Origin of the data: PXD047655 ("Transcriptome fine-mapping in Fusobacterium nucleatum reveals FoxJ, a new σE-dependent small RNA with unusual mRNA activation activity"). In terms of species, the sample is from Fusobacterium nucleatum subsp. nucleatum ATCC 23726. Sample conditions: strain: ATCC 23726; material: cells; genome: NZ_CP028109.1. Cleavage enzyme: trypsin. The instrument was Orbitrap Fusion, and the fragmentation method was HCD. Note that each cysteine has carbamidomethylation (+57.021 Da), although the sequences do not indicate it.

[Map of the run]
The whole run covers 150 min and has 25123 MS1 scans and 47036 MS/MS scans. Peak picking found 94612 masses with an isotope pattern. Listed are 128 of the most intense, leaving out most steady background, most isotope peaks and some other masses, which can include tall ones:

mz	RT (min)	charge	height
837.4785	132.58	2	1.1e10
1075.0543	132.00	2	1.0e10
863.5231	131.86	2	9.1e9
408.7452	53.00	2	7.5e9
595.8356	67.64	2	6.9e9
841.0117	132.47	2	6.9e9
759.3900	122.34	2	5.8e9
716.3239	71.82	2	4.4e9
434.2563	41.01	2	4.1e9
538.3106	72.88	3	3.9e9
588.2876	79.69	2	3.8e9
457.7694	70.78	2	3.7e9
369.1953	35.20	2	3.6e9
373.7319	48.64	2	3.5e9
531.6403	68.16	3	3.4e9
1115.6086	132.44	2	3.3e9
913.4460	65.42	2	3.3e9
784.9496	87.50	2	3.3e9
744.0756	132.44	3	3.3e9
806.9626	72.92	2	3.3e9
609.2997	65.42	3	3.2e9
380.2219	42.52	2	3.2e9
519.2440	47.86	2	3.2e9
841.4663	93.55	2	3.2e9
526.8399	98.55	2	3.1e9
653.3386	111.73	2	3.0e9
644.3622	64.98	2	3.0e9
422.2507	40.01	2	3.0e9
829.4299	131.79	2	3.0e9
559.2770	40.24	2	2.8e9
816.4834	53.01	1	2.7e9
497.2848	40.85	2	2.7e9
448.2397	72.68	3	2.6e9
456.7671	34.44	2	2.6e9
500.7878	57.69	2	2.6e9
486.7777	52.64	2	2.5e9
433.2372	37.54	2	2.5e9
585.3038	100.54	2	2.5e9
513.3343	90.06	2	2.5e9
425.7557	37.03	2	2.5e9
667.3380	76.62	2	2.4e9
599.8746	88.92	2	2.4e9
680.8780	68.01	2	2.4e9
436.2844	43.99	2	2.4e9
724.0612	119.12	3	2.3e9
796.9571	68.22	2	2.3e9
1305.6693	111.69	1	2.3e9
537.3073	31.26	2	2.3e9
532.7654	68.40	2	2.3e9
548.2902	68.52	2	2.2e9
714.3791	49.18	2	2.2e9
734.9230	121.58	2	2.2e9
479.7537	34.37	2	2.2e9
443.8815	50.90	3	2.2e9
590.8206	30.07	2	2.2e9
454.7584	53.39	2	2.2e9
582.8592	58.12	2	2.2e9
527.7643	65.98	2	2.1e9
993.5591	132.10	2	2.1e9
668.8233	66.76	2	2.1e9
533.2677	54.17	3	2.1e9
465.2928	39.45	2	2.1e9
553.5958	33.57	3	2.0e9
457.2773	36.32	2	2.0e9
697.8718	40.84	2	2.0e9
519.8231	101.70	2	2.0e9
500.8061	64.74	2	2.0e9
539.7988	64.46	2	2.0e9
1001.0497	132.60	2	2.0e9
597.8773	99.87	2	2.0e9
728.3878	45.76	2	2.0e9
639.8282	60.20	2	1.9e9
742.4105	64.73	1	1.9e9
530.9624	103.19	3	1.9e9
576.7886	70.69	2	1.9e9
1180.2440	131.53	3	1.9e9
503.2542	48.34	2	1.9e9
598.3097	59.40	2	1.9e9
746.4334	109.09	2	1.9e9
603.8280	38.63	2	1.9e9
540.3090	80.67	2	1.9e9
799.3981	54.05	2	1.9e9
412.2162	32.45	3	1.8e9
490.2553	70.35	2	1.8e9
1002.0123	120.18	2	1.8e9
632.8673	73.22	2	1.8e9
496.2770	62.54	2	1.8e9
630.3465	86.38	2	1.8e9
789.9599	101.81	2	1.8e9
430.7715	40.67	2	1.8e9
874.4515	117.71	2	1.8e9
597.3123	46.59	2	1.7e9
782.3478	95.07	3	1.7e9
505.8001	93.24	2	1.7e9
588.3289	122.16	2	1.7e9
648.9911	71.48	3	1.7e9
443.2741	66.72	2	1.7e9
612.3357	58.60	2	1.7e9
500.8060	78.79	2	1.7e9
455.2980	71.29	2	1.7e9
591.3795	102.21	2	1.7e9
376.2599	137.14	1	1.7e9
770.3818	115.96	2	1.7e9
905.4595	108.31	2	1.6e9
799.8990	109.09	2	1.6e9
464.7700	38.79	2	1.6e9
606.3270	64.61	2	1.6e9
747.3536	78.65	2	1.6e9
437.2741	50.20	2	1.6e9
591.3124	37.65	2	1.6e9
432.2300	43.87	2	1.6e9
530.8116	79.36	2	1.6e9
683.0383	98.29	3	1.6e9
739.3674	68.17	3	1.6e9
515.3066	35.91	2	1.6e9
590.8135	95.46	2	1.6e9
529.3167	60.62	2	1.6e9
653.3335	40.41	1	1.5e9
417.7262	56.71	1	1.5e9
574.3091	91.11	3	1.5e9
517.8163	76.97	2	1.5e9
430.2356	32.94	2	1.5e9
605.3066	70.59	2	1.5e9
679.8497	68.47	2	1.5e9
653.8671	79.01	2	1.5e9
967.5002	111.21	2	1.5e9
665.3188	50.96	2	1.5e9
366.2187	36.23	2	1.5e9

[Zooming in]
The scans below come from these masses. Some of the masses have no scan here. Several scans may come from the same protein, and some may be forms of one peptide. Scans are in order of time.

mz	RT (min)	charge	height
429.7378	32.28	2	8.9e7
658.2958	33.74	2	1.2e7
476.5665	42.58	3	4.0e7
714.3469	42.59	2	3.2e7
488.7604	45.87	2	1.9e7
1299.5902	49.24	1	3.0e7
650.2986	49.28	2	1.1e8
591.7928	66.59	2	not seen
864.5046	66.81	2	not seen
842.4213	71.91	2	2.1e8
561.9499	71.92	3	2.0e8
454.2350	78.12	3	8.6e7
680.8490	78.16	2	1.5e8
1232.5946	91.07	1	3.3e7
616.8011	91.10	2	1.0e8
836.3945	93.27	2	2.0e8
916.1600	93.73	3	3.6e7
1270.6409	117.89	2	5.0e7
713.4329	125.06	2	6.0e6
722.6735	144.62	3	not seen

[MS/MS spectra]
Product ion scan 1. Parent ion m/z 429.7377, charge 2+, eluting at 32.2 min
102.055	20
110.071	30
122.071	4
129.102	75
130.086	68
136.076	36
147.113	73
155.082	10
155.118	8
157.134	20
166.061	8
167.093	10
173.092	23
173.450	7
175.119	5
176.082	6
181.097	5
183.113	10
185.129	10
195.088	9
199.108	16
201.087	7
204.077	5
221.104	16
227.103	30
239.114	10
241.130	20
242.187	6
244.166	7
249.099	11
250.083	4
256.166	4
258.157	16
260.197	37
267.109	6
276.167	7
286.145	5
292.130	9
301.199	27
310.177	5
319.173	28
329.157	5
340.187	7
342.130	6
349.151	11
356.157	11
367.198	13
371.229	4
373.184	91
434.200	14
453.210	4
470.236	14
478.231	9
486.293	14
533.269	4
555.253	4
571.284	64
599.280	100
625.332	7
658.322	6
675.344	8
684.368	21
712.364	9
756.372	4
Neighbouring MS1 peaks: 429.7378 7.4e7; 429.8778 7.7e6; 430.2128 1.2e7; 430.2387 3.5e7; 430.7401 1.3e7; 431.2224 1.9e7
Shortlist:
#1 TRDPELK (secure)
Protein: Single-stranded DNA-binding protein (ssb, Q8RE26)
Assignments: 102.055 = Imm-E | 129.102 = y1-H2O | 130.086 = y1-NH3 | 147.113 = y1 | 199.108 = int PE-CO | 227.103 = int PE | 241.130 = b2-NH3 | 242.187 = y2-H2O | 258.157 = b2 | 260.197 = y2 | 340.187 = int PEL | 342.130 = int DPE | 356.157 = b3-NH3 | 371.229 = y3-H2O | 373.184 = b3 | 453.210 = b4-NH3 | 470.236 = b4 | 486.293 = y4 | 571.284 = a5 | 599.280 = b5 | 684.368 = a6 | 712.364 = b6

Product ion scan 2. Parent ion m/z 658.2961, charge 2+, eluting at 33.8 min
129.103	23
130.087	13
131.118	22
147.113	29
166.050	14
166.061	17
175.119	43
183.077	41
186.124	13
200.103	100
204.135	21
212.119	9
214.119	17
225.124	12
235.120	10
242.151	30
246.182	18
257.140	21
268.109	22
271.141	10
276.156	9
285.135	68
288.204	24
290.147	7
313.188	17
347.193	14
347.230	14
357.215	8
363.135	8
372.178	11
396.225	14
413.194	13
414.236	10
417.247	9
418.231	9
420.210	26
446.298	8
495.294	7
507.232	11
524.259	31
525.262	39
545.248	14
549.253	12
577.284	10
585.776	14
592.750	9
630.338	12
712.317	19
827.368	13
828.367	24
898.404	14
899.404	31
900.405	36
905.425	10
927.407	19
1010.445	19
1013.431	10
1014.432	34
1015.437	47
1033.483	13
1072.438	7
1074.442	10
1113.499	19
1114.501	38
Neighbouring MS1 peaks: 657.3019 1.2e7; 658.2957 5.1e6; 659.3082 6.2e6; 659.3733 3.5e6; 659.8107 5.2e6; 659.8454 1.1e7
Shortlist:
#1 LQM[Oxidation]SQYESEGK (secure)
Protein: Single-stranded DNA-binding protein (ssb, Q8RE26)
Assignments: 129.103 = y1-H2O | 130.087 = y1-NH3 | 147.113 = y1 | 186.124 = y2-H2O | 204.135 = y2 | 225.124 = b2-NH3 | 242.151 = b2 | 420.210 = y4 | 549.253 = y5 | 592.750 = y10-H2O++ | 712.317 = y6 | 927.407 = y8 | 1010.445 = y9-CH4SO | 1074.442 = y9

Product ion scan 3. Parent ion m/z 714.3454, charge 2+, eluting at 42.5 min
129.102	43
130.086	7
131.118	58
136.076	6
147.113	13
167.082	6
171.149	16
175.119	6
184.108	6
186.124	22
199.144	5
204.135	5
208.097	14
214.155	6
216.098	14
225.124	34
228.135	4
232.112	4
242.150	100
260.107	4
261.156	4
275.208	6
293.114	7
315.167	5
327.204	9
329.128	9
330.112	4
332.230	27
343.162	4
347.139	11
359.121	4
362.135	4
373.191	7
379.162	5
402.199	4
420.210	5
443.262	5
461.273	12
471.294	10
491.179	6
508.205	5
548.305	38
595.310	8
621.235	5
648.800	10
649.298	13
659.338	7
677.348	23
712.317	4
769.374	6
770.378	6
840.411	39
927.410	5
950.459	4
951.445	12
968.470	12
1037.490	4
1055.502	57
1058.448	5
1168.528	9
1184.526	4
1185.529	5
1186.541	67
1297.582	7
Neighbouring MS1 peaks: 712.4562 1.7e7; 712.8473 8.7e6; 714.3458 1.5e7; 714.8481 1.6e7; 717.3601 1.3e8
Compared with scan 2, the neutral mass is about 112.10 Da heavier. Shared peaks include scan 2's b2 and y1. Shifted by that mass: scan 2's y9 to 1186.541 (y10 here).
Shortlist:
#1 LQMSQYESEGKK (secure)
Protein: Single-stranded DNA-binding protein (ssb, Q8RE26)
Assignments: 129.102 = y1-H2O | 130.086 = y1-NH3 | 136.076 = Imm-Y | 147.113 = y1 | 186.124 = int GK | 214.155 = a2 | 216.098 = int SQ | 225.124 = b2-NH3 | 232.112 = int QM-CO | 242.150 = b2 | 260.107 = int QM | 275.208 = y2 | 293.114 = int YE | 315.167 = int EGK | 329.128 = int QMS-H2O | 332.230 = y3 | 347.139 = int QMS | 373.191 = b3 | 379.162 = int SQY | 402.199 = int SEGK | 443.262 = y4-H2O | 461.273 = y4 | 508.205 = int SQYE | 548.305 = y5 | 648.800 = y11-H2O++ | 649.298 = y11-H2O++ M+1 | 659.338 = y6-H2O | 677.348 = y6 | 840.411 = y7 | 950.459 = y8-H2O | 951.445 = y8-NH3 | 968.470 = y8 | 1037.490 = y9-H2O | 1055.502 = y9 | 1168.528 = y10-H2O | 1186.541 = y10 | 1297.582 = y11-NH3

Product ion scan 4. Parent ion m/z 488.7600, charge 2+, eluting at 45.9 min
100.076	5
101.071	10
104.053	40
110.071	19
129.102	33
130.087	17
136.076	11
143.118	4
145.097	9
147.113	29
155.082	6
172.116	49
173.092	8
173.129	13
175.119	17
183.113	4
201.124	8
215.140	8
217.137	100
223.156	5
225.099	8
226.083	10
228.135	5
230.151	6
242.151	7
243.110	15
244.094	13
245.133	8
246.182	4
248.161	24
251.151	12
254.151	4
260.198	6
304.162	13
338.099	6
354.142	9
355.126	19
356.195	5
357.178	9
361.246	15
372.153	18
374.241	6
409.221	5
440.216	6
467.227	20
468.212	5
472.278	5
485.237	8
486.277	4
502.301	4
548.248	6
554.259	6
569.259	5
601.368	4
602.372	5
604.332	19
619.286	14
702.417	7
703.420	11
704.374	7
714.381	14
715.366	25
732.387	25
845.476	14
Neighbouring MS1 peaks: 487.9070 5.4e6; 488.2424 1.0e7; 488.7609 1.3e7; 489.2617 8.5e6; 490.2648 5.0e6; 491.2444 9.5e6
Shortlist:
#1 MLQNELTK (probable)
Protein: POTRA domain protein, FtsQ-type (HMPREF0397_0493, D5RBA8)
Assignments: 101.071 = Imm-Q | 104.053 = Imm-M | 129.102 = y1-H2O | 130.087 = y1-NH3 | 147.113 = y1 | 215.140 = int LT | 217.137 = a2 | 226.083 = int NE-H2O | 230.151 = y2-H2O | 242.151 = int LQ | 243.110 = int QN | 244.094 = int NE | 245.133 = b2 | 248.161 = y2 | 354.142 = int QNE-H2O | 356.195 = int LQN | 357.178 = int NEL | 361.246 = y3 | 372.153 = int QNE | 472.278 = y4-H2O | 485.237 = int LQNE | 604.332 = y5 | 714.381 = y6-H2O | 715.366 = y6-NH3 | 732.387 = y6 | 845.476 = y7

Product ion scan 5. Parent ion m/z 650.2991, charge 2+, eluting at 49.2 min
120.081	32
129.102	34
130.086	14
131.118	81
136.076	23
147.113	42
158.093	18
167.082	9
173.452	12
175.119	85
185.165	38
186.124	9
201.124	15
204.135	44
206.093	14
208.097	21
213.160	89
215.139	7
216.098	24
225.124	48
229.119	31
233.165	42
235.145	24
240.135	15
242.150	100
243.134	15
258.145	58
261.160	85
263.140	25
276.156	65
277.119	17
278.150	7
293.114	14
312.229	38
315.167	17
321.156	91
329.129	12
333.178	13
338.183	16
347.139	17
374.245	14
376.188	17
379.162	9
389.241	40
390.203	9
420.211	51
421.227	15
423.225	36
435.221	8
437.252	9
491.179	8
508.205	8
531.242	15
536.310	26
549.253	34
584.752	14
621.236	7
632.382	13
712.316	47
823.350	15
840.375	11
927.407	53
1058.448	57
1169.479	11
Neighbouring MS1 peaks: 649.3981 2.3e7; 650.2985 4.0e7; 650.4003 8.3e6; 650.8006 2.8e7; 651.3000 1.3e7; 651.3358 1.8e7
Compared with scan 2, this peptide measures about 15.99 Da lighter. The peaks in common include that scan's b2, y1, y2, y4, y5, y6 and y8. Shifted by that mass: that scan's y9 to 1058.448.
Shortlist:
#1 LQMSQYESEGK (secure)
Protein: Single-stranded DNA-binding protein (ssb, Q8RE26)
Assignments: 129.102 = y1-H2O | 130.086 = y1-NH3 | 136.076 = Imm-Y | 147.113 = y1 | 186.124 = y2-H2O | 204.135 = y2 | 225.124 = b2-NH3 | 242.150 = b2 | 315.167 = y3-H2O | 329.129 = int QMS-H2O | 333.178 = y3 | 347.139 = int QMS | 379.162 = int SQY | 420.211 = y4 | 508.205 = int SQYE | 531.242 = y5-H2O | 549.253 = y5 | 584.752 = y10-H2O++ | 712.316 = y6 | 823.350 = y7-NH3 | 840.375 = y7 | 927.407 = y8 | 1058.448 = y9 | 1169.479 = y10-NH3

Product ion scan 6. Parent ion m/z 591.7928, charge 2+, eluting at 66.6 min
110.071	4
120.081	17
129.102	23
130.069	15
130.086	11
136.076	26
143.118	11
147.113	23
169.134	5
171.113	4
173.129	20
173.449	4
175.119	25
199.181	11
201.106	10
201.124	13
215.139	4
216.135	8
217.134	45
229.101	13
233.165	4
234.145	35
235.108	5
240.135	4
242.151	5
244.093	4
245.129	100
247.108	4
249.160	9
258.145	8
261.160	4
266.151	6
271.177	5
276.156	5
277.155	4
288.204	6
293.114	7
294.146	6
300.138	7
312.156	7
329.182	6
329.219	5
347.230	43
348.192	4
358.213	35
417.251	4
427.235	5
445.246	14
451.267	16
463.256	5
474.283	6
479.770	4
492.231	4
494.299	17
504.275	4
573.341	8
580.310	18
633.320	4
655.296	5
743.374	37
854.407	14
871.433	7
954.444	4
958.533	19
Shortlist: unidentified

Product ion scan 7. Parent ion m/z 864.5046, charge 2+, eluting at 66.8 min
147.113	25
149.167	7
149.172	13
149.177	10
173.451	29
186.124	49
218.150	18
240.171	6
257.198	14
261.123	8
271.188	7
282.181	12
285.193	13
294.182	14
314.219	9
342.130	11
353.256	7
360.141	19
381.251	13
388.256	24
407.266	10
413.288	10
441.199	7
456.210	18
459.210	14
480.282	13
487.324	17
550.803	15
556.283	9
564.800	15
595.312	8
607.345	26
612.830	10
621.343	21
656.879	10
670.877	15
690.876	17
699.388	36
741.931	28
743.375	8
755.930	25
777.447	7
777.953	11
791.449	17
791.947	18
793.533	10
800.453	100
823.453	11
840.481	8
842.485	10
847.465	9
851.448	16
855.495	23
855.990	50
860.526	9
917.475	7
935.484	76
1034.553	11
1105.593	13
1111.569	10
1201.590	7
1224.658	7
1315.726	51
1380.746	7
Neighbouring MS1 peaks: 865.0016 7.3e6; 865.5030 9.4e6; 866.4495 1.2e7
Shortlist:
#1 VGKKPIAVPSGVDFSVK (secure)
Protein: Large ribosomal subunit protein uL6 (rplF, Q8RIH1)
Assignments: 147.113 = y1 | 257.198 = a3 | 282.181 = int PIA | 285.193 = b3 | 314.219 = int GKK | 381.251 = int PIAV | 413.288 = b4 | 456.210 = int PSGVD | 480.282 = y4 | 595.312 = y5 | 777.953 = y15-NH3++ | 791.449 = b16++ | 791.947 = b16++ M+1 | 793.533 = b8 | 855.495 = precursor-H2O++ | 855.990 = precursor-NH3++ | 917.475 = y9-H2O | 935.484 = y9 | 1034.553 = y10 | 1105.593 = y11 | 1315.726 = y13

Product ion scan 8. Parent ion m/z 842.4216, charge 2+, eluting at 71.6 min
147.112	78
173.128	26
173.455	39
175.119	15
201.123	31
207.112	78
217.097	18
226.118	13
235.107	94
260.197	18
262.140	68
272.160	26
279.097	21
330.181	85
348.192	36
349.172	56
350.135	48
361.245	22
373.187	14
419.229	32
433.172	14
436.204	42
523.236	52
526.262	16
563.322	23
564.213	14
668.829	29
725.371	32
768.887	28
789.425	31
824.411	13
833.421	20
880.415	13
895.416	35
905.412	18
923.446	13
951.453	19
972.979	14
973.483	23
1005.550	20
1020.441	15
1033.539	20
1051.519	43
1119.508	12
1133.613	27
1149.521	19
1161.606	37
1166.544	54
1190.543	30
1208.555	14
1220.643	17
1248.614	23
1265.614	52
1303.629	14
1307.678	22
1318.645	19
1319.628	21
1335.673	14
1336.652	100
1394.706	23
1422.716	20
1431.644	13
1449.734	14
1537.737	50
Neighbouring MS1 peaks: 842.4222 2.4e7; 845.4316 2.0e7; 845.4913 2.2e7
Shortlist:
#1 FSIAVDRPFQSSSDK (secure)
Protein: Single-stranded DNA-binding protein (ssb, Q8RE26)
Assignments: 147.112 = y1 | 173.128 = int SI-CO | 201.123 = int SI | 207.112 = a2 | 217.097 = b2-H2O | 235.107 = b2 | 262.140 = y2 | 272.160 = int SIA | 330.181 = b3-H2O | 348.192 = b3 | 349.172 = y3 | 373.187 = int PFQ | 419.229 = b4 | 436.204 = y4 | 523.236 = y5 | 526.262 = y9++ | 668.829 = y12++ | 725.371 = y13++ | 768.887 = y14++ | 789.425 = b7 | 833.421 = precursor-H2O++ | 895.416 = y8 | 1005.550 = a9 | 1033.539 = b9 | 1051.519 = y9 | 1133.613 = a10 | 1149.521 = y10-NH3 | 1161.606 = b10 | 1166.544 = y10 | 1265.614 = y11 | 1307.678 = a12 | 1318.645 = b12-NH3 | 1319.628 = y12-NH3 | 1335.673 = b12 | 1336.652 = y12 | 1449.734 = y13 | 1537.737 = b14

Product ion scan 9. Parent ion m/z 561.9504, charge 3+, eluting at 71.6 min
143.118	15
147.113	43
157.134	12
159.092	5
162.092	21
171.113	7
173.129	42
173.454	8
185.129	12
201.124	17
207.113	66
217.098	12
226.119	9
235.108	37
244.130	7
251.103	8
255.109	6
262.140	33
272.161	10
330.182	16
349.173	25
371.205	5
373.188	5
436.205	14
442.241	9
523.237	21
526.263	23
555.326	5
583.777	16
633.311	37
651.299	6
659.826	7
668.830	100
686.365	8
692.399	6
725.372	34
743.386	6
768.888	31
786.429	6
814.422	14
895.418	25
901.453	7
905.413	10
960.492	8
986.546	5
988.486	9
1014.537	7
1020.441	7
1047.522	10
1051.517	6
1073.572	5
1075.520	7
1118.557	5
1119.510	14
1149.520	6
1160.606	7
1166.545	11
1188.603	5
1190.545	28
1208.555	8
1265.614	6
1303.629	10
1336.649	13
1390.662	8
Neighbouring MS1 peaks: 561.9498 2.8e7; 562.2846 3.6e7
The same neutral mass as scan 8, in a different charge state and at about the same time. Shared peaks include that scan's y9, y9++, y10, y11, y12, y12++, y13++ and y14++.
Shortlist:
#1 FSIAVDRPFQSSSDK (secure)
Protein: Single-stranded DNA-binding protein (ssb, Q8RE26)
Assignments: 143.118 = int AV-CO | 147.113 = y1 | 157.134 = int IA-CO | 171.113 = int AV | 173.129 = int SI-CO | 185.129 = int IA | 201.124 = int SI | 207.113 = a2 | 217.098 = b2-H2O | 235.108 = b2 | 244.130 = y2-H2O | 262.140 = y2 | 272.161 = int SIA | 330.182 = b3-H2O | 349.173 = y3 | 371.205 = int VDR | 373.188 = int PFQ | 436.205 = y4 | 442.241 = int AVDR | 523.237 = y5 | 526.263 = y9++ | 583.777 = y10++ | 633.311 = y11++ | 651.299 = y6 | 659.826 = b12-NH3++ | 668.830 = y12++ | 725.372 = y13++ | 768.888 = y14++ | 895.418 = y8 | 1051.517 = y9 | 1149.520 = y10-NH3 | 1166.545 = y10 | 1265.614 = y11 | 1336.649 = y12

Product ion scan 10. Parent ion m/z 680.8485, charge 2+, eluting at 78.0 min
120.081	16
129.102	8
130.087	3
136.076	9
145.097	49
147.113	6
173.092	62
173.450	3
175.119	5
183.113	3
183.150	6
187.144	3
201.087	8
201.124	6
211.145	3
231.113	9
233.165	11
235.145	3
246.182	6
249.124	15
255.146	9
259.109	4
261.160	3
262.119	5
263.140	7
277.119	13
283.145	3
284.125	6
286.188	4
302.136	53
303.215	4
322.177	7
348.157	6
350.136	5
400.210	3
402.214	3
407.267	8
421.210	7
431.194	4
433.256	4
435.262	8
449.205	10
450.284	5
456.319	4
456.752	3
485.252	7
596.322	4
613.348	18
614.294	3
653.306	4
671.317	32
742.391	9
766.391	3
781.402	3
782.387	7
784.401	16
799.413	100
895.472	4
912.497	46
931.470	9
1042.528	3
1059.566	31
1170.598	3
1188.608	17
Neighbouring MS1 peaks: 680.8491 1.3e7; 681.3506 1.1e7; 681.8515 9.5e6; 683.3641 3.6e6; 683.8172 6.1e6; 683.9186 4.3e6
Shortlist:
#1 TAEFIGEYFRK (secure)
Protein: Single-stranded DNA-binding protein (ssb, Q8RE26)
Assignments: 120.081 = Imm-F | 129.102 = y1-H2O | 130.087 = y1-NH3 | 136.076 = Imm-Y | 145.097 = a2 | 147.113 = y1 | 173.092 = b2 | 201.087 = int AE | 233.165 = int FI-CO | 249.124 = int EF-CO | 259.109 = int EF-H2O | 261.160 = int FI | 277.119 = int EF | 284.125 = b3-H2O | 286.188 = y2-NH3 | 302.136 = b3 | 303.215 = y2 | 348.157 = int AEF | 350.136 = int GEY | 400.210 = y6++ | 421.210 = a4 | 431.194 = b4-H2O | 433.256 = y3-NH3 | 449.205 = b4 | 450.284 = y3 | 456.752 = y7++ | 596.322 = y4-NH3 | 613.348 = y4 | 742.391 = y5 | 781.402 = y6-H2O | 782.387 = y6-NH3 | 799.413 = y6 | 895.472 = y7-NH3 | 912.497 = y7 | 1059.566 = y8 | 1170.598 = y9-H2O | 1188.608 = y9

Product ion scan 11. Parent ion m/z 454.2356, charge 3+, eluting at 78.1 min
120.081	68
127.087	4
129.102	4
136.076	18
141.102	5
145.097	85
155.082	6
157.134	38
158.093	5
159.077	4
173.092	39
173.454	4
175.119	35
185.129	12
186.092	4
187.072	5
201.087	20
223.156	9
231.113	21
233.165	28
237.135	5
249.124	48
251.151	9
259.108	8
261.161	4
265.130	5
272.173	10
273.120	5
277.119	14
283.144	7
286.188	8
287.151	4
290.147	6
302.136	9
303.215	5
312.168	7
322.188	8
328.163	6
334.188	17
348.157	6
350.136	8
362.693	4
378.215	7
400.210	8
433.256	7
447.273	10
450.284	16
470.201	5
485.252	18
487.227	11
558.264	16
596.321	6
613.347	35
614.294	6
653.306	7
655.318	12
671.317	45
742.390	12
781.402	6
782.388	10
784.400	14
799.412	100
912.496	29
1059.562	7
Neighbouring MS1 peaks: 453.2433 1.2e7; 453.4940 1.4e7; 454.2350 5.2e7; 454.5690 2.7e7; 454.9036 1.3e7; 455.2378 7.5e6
The same neutral mass as scan 10, in a different charge state and at about the same time. Recurring here: scan 10's y2, y3, y4, y5, y6, y6++, y7 and y8.
Shortlist:
#1 TAEFIGEYFRK (secure)
Protein: Single-stranded DNA-binding protein (ssb, Q8RE26)
Assignments: 120.081 = Imm-F | 129.102 = y1-H2O | 136.076 = Imm-Y | 145.097 = a2 | 155.082 = b2-H2O | 159.077 = int GE-CO | 173.092 = b2 | 187.072 = int GE | 201.087 = int AE | 233.165 = int FI-CO | 249.124 = int EF-CO | 259.108 = int EF-H2O | 261.161 = int FI | 277.119 = int EF | 286.188 = y2-NH3 | 302.136 = b3 | 303.215 = y2 | 348.157 = int AEF | 350.136 = int GEY | 362.693 = y5-H2O++ | 400.210 = y6++ | 433.256 = y3-NH3 | 450.284 = y3 | 596.321 = y4-NH3 | 613.347 = y4 | 742.390 = y5 | 781.402 = y6-H2O | 782.388 = y6-NH3 | 799.412 = y6 | 912.496 = y7 | 1059.562 = y8

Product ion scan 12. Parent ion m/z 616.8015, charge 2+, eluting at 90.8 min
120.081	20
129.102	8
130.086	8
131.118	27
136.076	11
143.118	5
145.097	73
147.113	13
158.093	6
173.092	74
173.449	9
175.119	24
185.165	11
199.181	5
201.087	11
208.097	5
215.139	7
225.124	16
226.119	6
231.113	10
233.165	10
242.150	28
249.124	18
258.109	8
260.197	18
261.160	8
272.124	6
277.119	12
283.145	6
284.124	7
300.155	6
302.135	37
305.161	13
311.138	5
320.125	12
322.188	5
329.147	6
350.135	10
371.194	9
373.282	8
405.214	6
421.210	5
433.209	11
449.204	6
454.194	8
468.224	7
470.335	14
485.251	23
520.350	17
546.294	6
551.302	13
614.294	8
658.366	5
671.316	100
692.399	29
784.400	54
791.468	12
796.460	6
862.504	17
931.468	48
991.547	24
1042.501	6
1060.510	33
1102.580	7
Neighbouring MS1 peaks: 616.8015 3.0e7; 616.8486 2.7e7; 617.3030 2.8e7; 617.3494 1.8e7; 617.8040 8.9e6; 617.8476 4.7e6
Compared with scan 10, the neutral mass is about 128.09 Da lighter. Recurring here: that scan's b2, b3 and b4. Shifted by that mass: that scan's y2 to 175.119 (y1 here), y3 to 322.188 (y2 here), y4 to 485.251 (y3 here), y5 to 614.294 (y4 here), y6 to 671.316 (y5 here).
Shortlist:
#1 TAEFIGEYFR (secure)
Protein: Single-stranded DNA-binding protein (ssb, Q8RE26)
Assignments: 120.081 = Imm-F | 136.076 = Imm-Y | 145.097 = a2 | 158.093 = y1-NH3 | 173.092 = b2 | 175.119 = y1 | 201.087 = int AE | 233.165 = int FI-CO | 249.124 = int EF-CO | 261.160 = int FI | 277.119 = int EF | 283.145 = int YF-CO | 284.124 = b3-H2O | 300.155 = int IGE | 302.135 = b3 | 305.161 = y2-NH3 | 311.138 = int YF | 322.188 = y2 | 350.135 = int GEY | 421.210 = a4 | 449.204 = b4 | 468.224 = y3-NH3 | 485.251 = y3 | 614.294 = y4 | 671.316 = y5 | 784.400 = y6 | 931.468 = y7 | 1042.501 = y8-H2O | 1060.510 = y8
Likely interfering peptide: IQEAVGDFLLK (2+, m/z 616.85): 147.113 = y1 | 242.150 = b2 | 260.197 = y2 | 371.194 = b3 | 373.282 = y3 | 520.350 = y4 | 692.399 = y6 | 791.468 = y7 | 862.504 = y8 | 991.547 = y9

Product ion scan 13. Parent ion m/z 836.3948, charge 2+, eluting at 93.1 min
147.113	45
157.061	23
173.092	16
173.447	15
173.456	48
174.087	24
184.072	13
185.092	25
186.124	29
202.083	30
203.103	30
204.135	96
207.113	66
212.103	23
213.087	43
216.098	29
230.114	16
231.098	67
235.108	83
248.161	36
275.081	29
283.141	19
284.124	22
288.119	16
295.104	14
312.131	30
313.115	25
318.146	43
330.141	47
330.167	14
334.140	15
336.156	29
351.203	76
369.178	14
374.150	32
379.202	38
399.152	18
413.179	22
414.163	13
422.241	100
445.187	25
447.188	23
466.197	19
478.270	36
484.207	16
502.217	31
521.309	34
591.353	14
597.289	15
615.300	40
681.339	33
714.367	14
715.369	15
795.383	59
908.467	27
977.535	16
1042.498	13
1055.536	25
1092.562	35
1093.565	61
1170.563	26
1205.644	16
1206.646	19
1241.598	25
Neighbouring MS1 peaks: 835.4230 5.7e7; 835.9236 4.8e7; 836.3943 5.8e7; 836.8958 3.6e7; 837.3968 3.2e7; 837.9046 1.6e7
Shortlist:
#1 NSQTADFINCVAFGK (secure)
Protein: Single-stranded DNA-binding protein (ssb, Q8RE26)
Assignments: 147.113 = y1 | 174.087 = a2 | 184.072 = b2-H2O | 186.124 = y2-H2O | 202.083 = b2 | 204.135 = y2 | 288.119 = int TAD | 312.131 = b3-H2O | 313.115 = b3-NH3 | 330.141 = b3 | 334.140 = int ADF | 351.203 = y3 | 374.150 = int NCV | 413.179 = b4-H2O | 414.163 = b4-NH3 | 422.241 = y4 | 445.187 = int NCVA | 521.309 = y5 | 681.339 = y6 | 795.383 = y7 | 908.467 = y8 | 1055.536 = y9 | 1170.563 = y10 | 1241.598 = y11

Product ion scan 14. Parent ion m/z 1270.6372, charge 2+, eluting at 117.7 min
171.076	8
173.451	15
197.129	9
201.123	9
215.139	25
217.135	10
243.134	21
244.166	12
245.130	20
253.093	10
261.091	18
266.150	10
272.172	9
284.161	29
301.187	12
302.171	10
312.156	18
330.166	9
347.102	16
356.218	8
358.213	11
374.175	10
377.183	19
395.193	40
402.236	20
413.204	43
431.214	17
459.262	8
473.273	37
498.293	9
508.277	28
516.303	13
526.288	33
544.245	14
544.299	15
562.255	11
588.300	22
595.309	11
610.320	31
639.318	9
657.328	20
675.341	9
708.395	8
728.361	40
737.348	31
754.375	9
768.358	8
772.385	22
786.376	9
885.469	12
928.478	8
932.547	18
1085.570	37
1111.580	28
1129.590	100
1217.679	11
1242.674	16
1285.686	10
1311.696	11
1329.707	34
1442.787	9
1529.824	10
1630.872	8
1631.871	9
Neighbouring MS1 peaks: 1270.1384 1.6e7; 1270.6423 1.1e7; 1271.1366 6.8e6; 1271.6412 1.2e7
Shortlist: not identified

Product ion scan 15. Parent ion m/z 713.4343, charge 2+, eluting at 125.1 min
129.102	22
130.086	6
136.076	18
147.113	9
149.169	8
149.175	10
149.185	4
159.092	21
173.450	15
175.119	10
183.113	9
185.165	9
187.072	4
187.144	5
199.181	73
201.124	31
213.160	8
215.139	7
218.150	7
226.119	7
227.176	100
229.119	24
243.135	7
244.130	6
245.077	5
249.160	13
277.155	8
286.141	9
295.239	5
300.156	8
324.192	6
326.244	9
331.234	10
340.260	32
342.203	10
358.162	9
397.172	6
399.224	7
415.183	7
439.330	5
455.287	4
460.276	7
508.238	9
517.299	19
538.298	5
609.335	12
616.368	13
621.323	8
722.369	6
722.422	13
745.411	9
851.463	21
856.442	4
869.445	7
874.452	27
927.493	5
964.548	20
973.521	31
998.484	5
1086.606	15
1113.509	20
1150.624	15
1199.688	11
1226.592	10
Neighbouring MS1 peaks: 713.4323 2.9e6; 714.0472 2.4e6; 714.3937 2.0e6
Shortlist:
#1 ILLLVEEVGELAK (secure)
Protein: MazG nucleotide pyrophosphohydrolase domain protein (HMPREF0397_1625, D5REJ0)
Assignments: 129.102 = y1-H2O | 130.086 = y1-NH3 | 147.113 = y1 | 185.165 = int LV-CO | 187.072 = int GE | 199.181 = a2 | 201.124 = y2-NH3 | 213.160 = int LV | 215.139 = int EL-CO | 218.150 = y2 | 227.176 = b2 | 243.135 = int EL | 286.141 = int EVG | 300.156 = int GEL | 326.244 = int LLV | 331.234 = y3 | 340.260 = b3 | 358.162 = int VEE | 399.224 = int VGEL | 415.183 = int EEVG | 439.330 = int LLLV | 460.276 = y4 | 517.299 = y5 | 616.368 = y6 | 745.411 = y7 | 856.442 = y8-H2O | 874.452 = y8 | 973.521 = y9 | 1086.606 = y10 | 1199.688 = y11
Likely interfering peptide: EVLILTDKIDEFTLMAMR (3+, m/z 713.38): 175.119 = y1 | 229.119 = b2 | 342.203 = b3 | 455.287 = b4 | 508.238 = y4 | 621.323 = y5 | 722.369 = y6 | 998.484 = y8 | 1113.509 = y9 | 1226.592 = y10

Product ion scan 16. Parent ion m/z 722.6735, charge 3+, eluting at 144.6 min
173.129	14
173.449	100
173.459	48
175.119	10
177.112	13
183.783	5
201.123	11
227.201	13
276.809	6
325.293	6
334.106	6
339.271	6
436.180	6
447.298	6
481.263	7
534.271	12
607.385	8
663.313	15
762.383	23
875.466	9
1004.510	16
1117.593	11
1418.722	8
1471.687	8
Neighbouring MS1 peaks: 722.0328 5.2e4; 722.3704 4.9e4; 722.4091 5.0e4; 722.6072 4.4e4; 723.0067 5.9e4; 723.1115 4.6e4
Shortlist: no peptide assigned

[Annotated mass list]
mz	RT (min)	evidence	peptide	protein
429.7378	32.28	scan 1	TRDPELK	ssb
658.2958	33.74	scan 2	LQM[Oxidation]SQYESEGK	ssb
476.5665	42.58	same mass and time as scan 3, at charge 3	LQMSQYESEGKK	ssb
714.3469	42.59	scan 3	LQMSQYESEGKK	ssb
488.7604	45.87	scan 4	MLQNELTK	POTRA domain protein, FtsQ-type (D5RBA8)
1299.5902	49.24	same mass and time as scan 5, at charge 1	LQMSQYESEGK	ssb
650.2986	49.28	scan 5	LQMSQYESEGK	ssb
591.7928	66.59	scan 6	unassigned	-
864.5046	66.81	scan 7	VGKKPIAVPSGVDFSVK	rplF
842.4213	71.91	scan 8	FSIAVDRPFQSSSDK	ssb
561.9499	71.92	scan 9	FSIAVDRPFQSSSDK	ssb
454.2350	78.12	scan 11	TAEFIGEYFRK	ssb
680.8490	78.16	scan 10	TAEFIGEYFRK	ssb
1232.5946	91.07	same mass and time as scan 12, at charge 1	TAEFIGEYFR	ssb
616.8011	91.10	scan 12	TAEFIGEYFR	ssb
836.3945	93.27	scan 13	NSQTADFINCVAFGK	ssb
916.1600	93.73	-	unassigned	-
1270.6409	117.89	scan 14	unassigned	-
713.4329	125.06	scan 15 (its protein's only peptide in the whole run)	ILLLVEEVGELAK	MazG nucleotide pyrophosphohydrolase domain protein (D5REJ0) (rests on one peptide)
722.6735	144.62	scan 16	unassigned	-

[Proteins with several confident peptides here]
- Scans 1, 2, 3, 5, 8, 9, 10, 11, 12 and 13: 7 peptides of Single-stranded DNA-binding protein (ssb, Q8RE26). These scans cover residues 11-17, 28-68 and 78-89 of its 154 residues.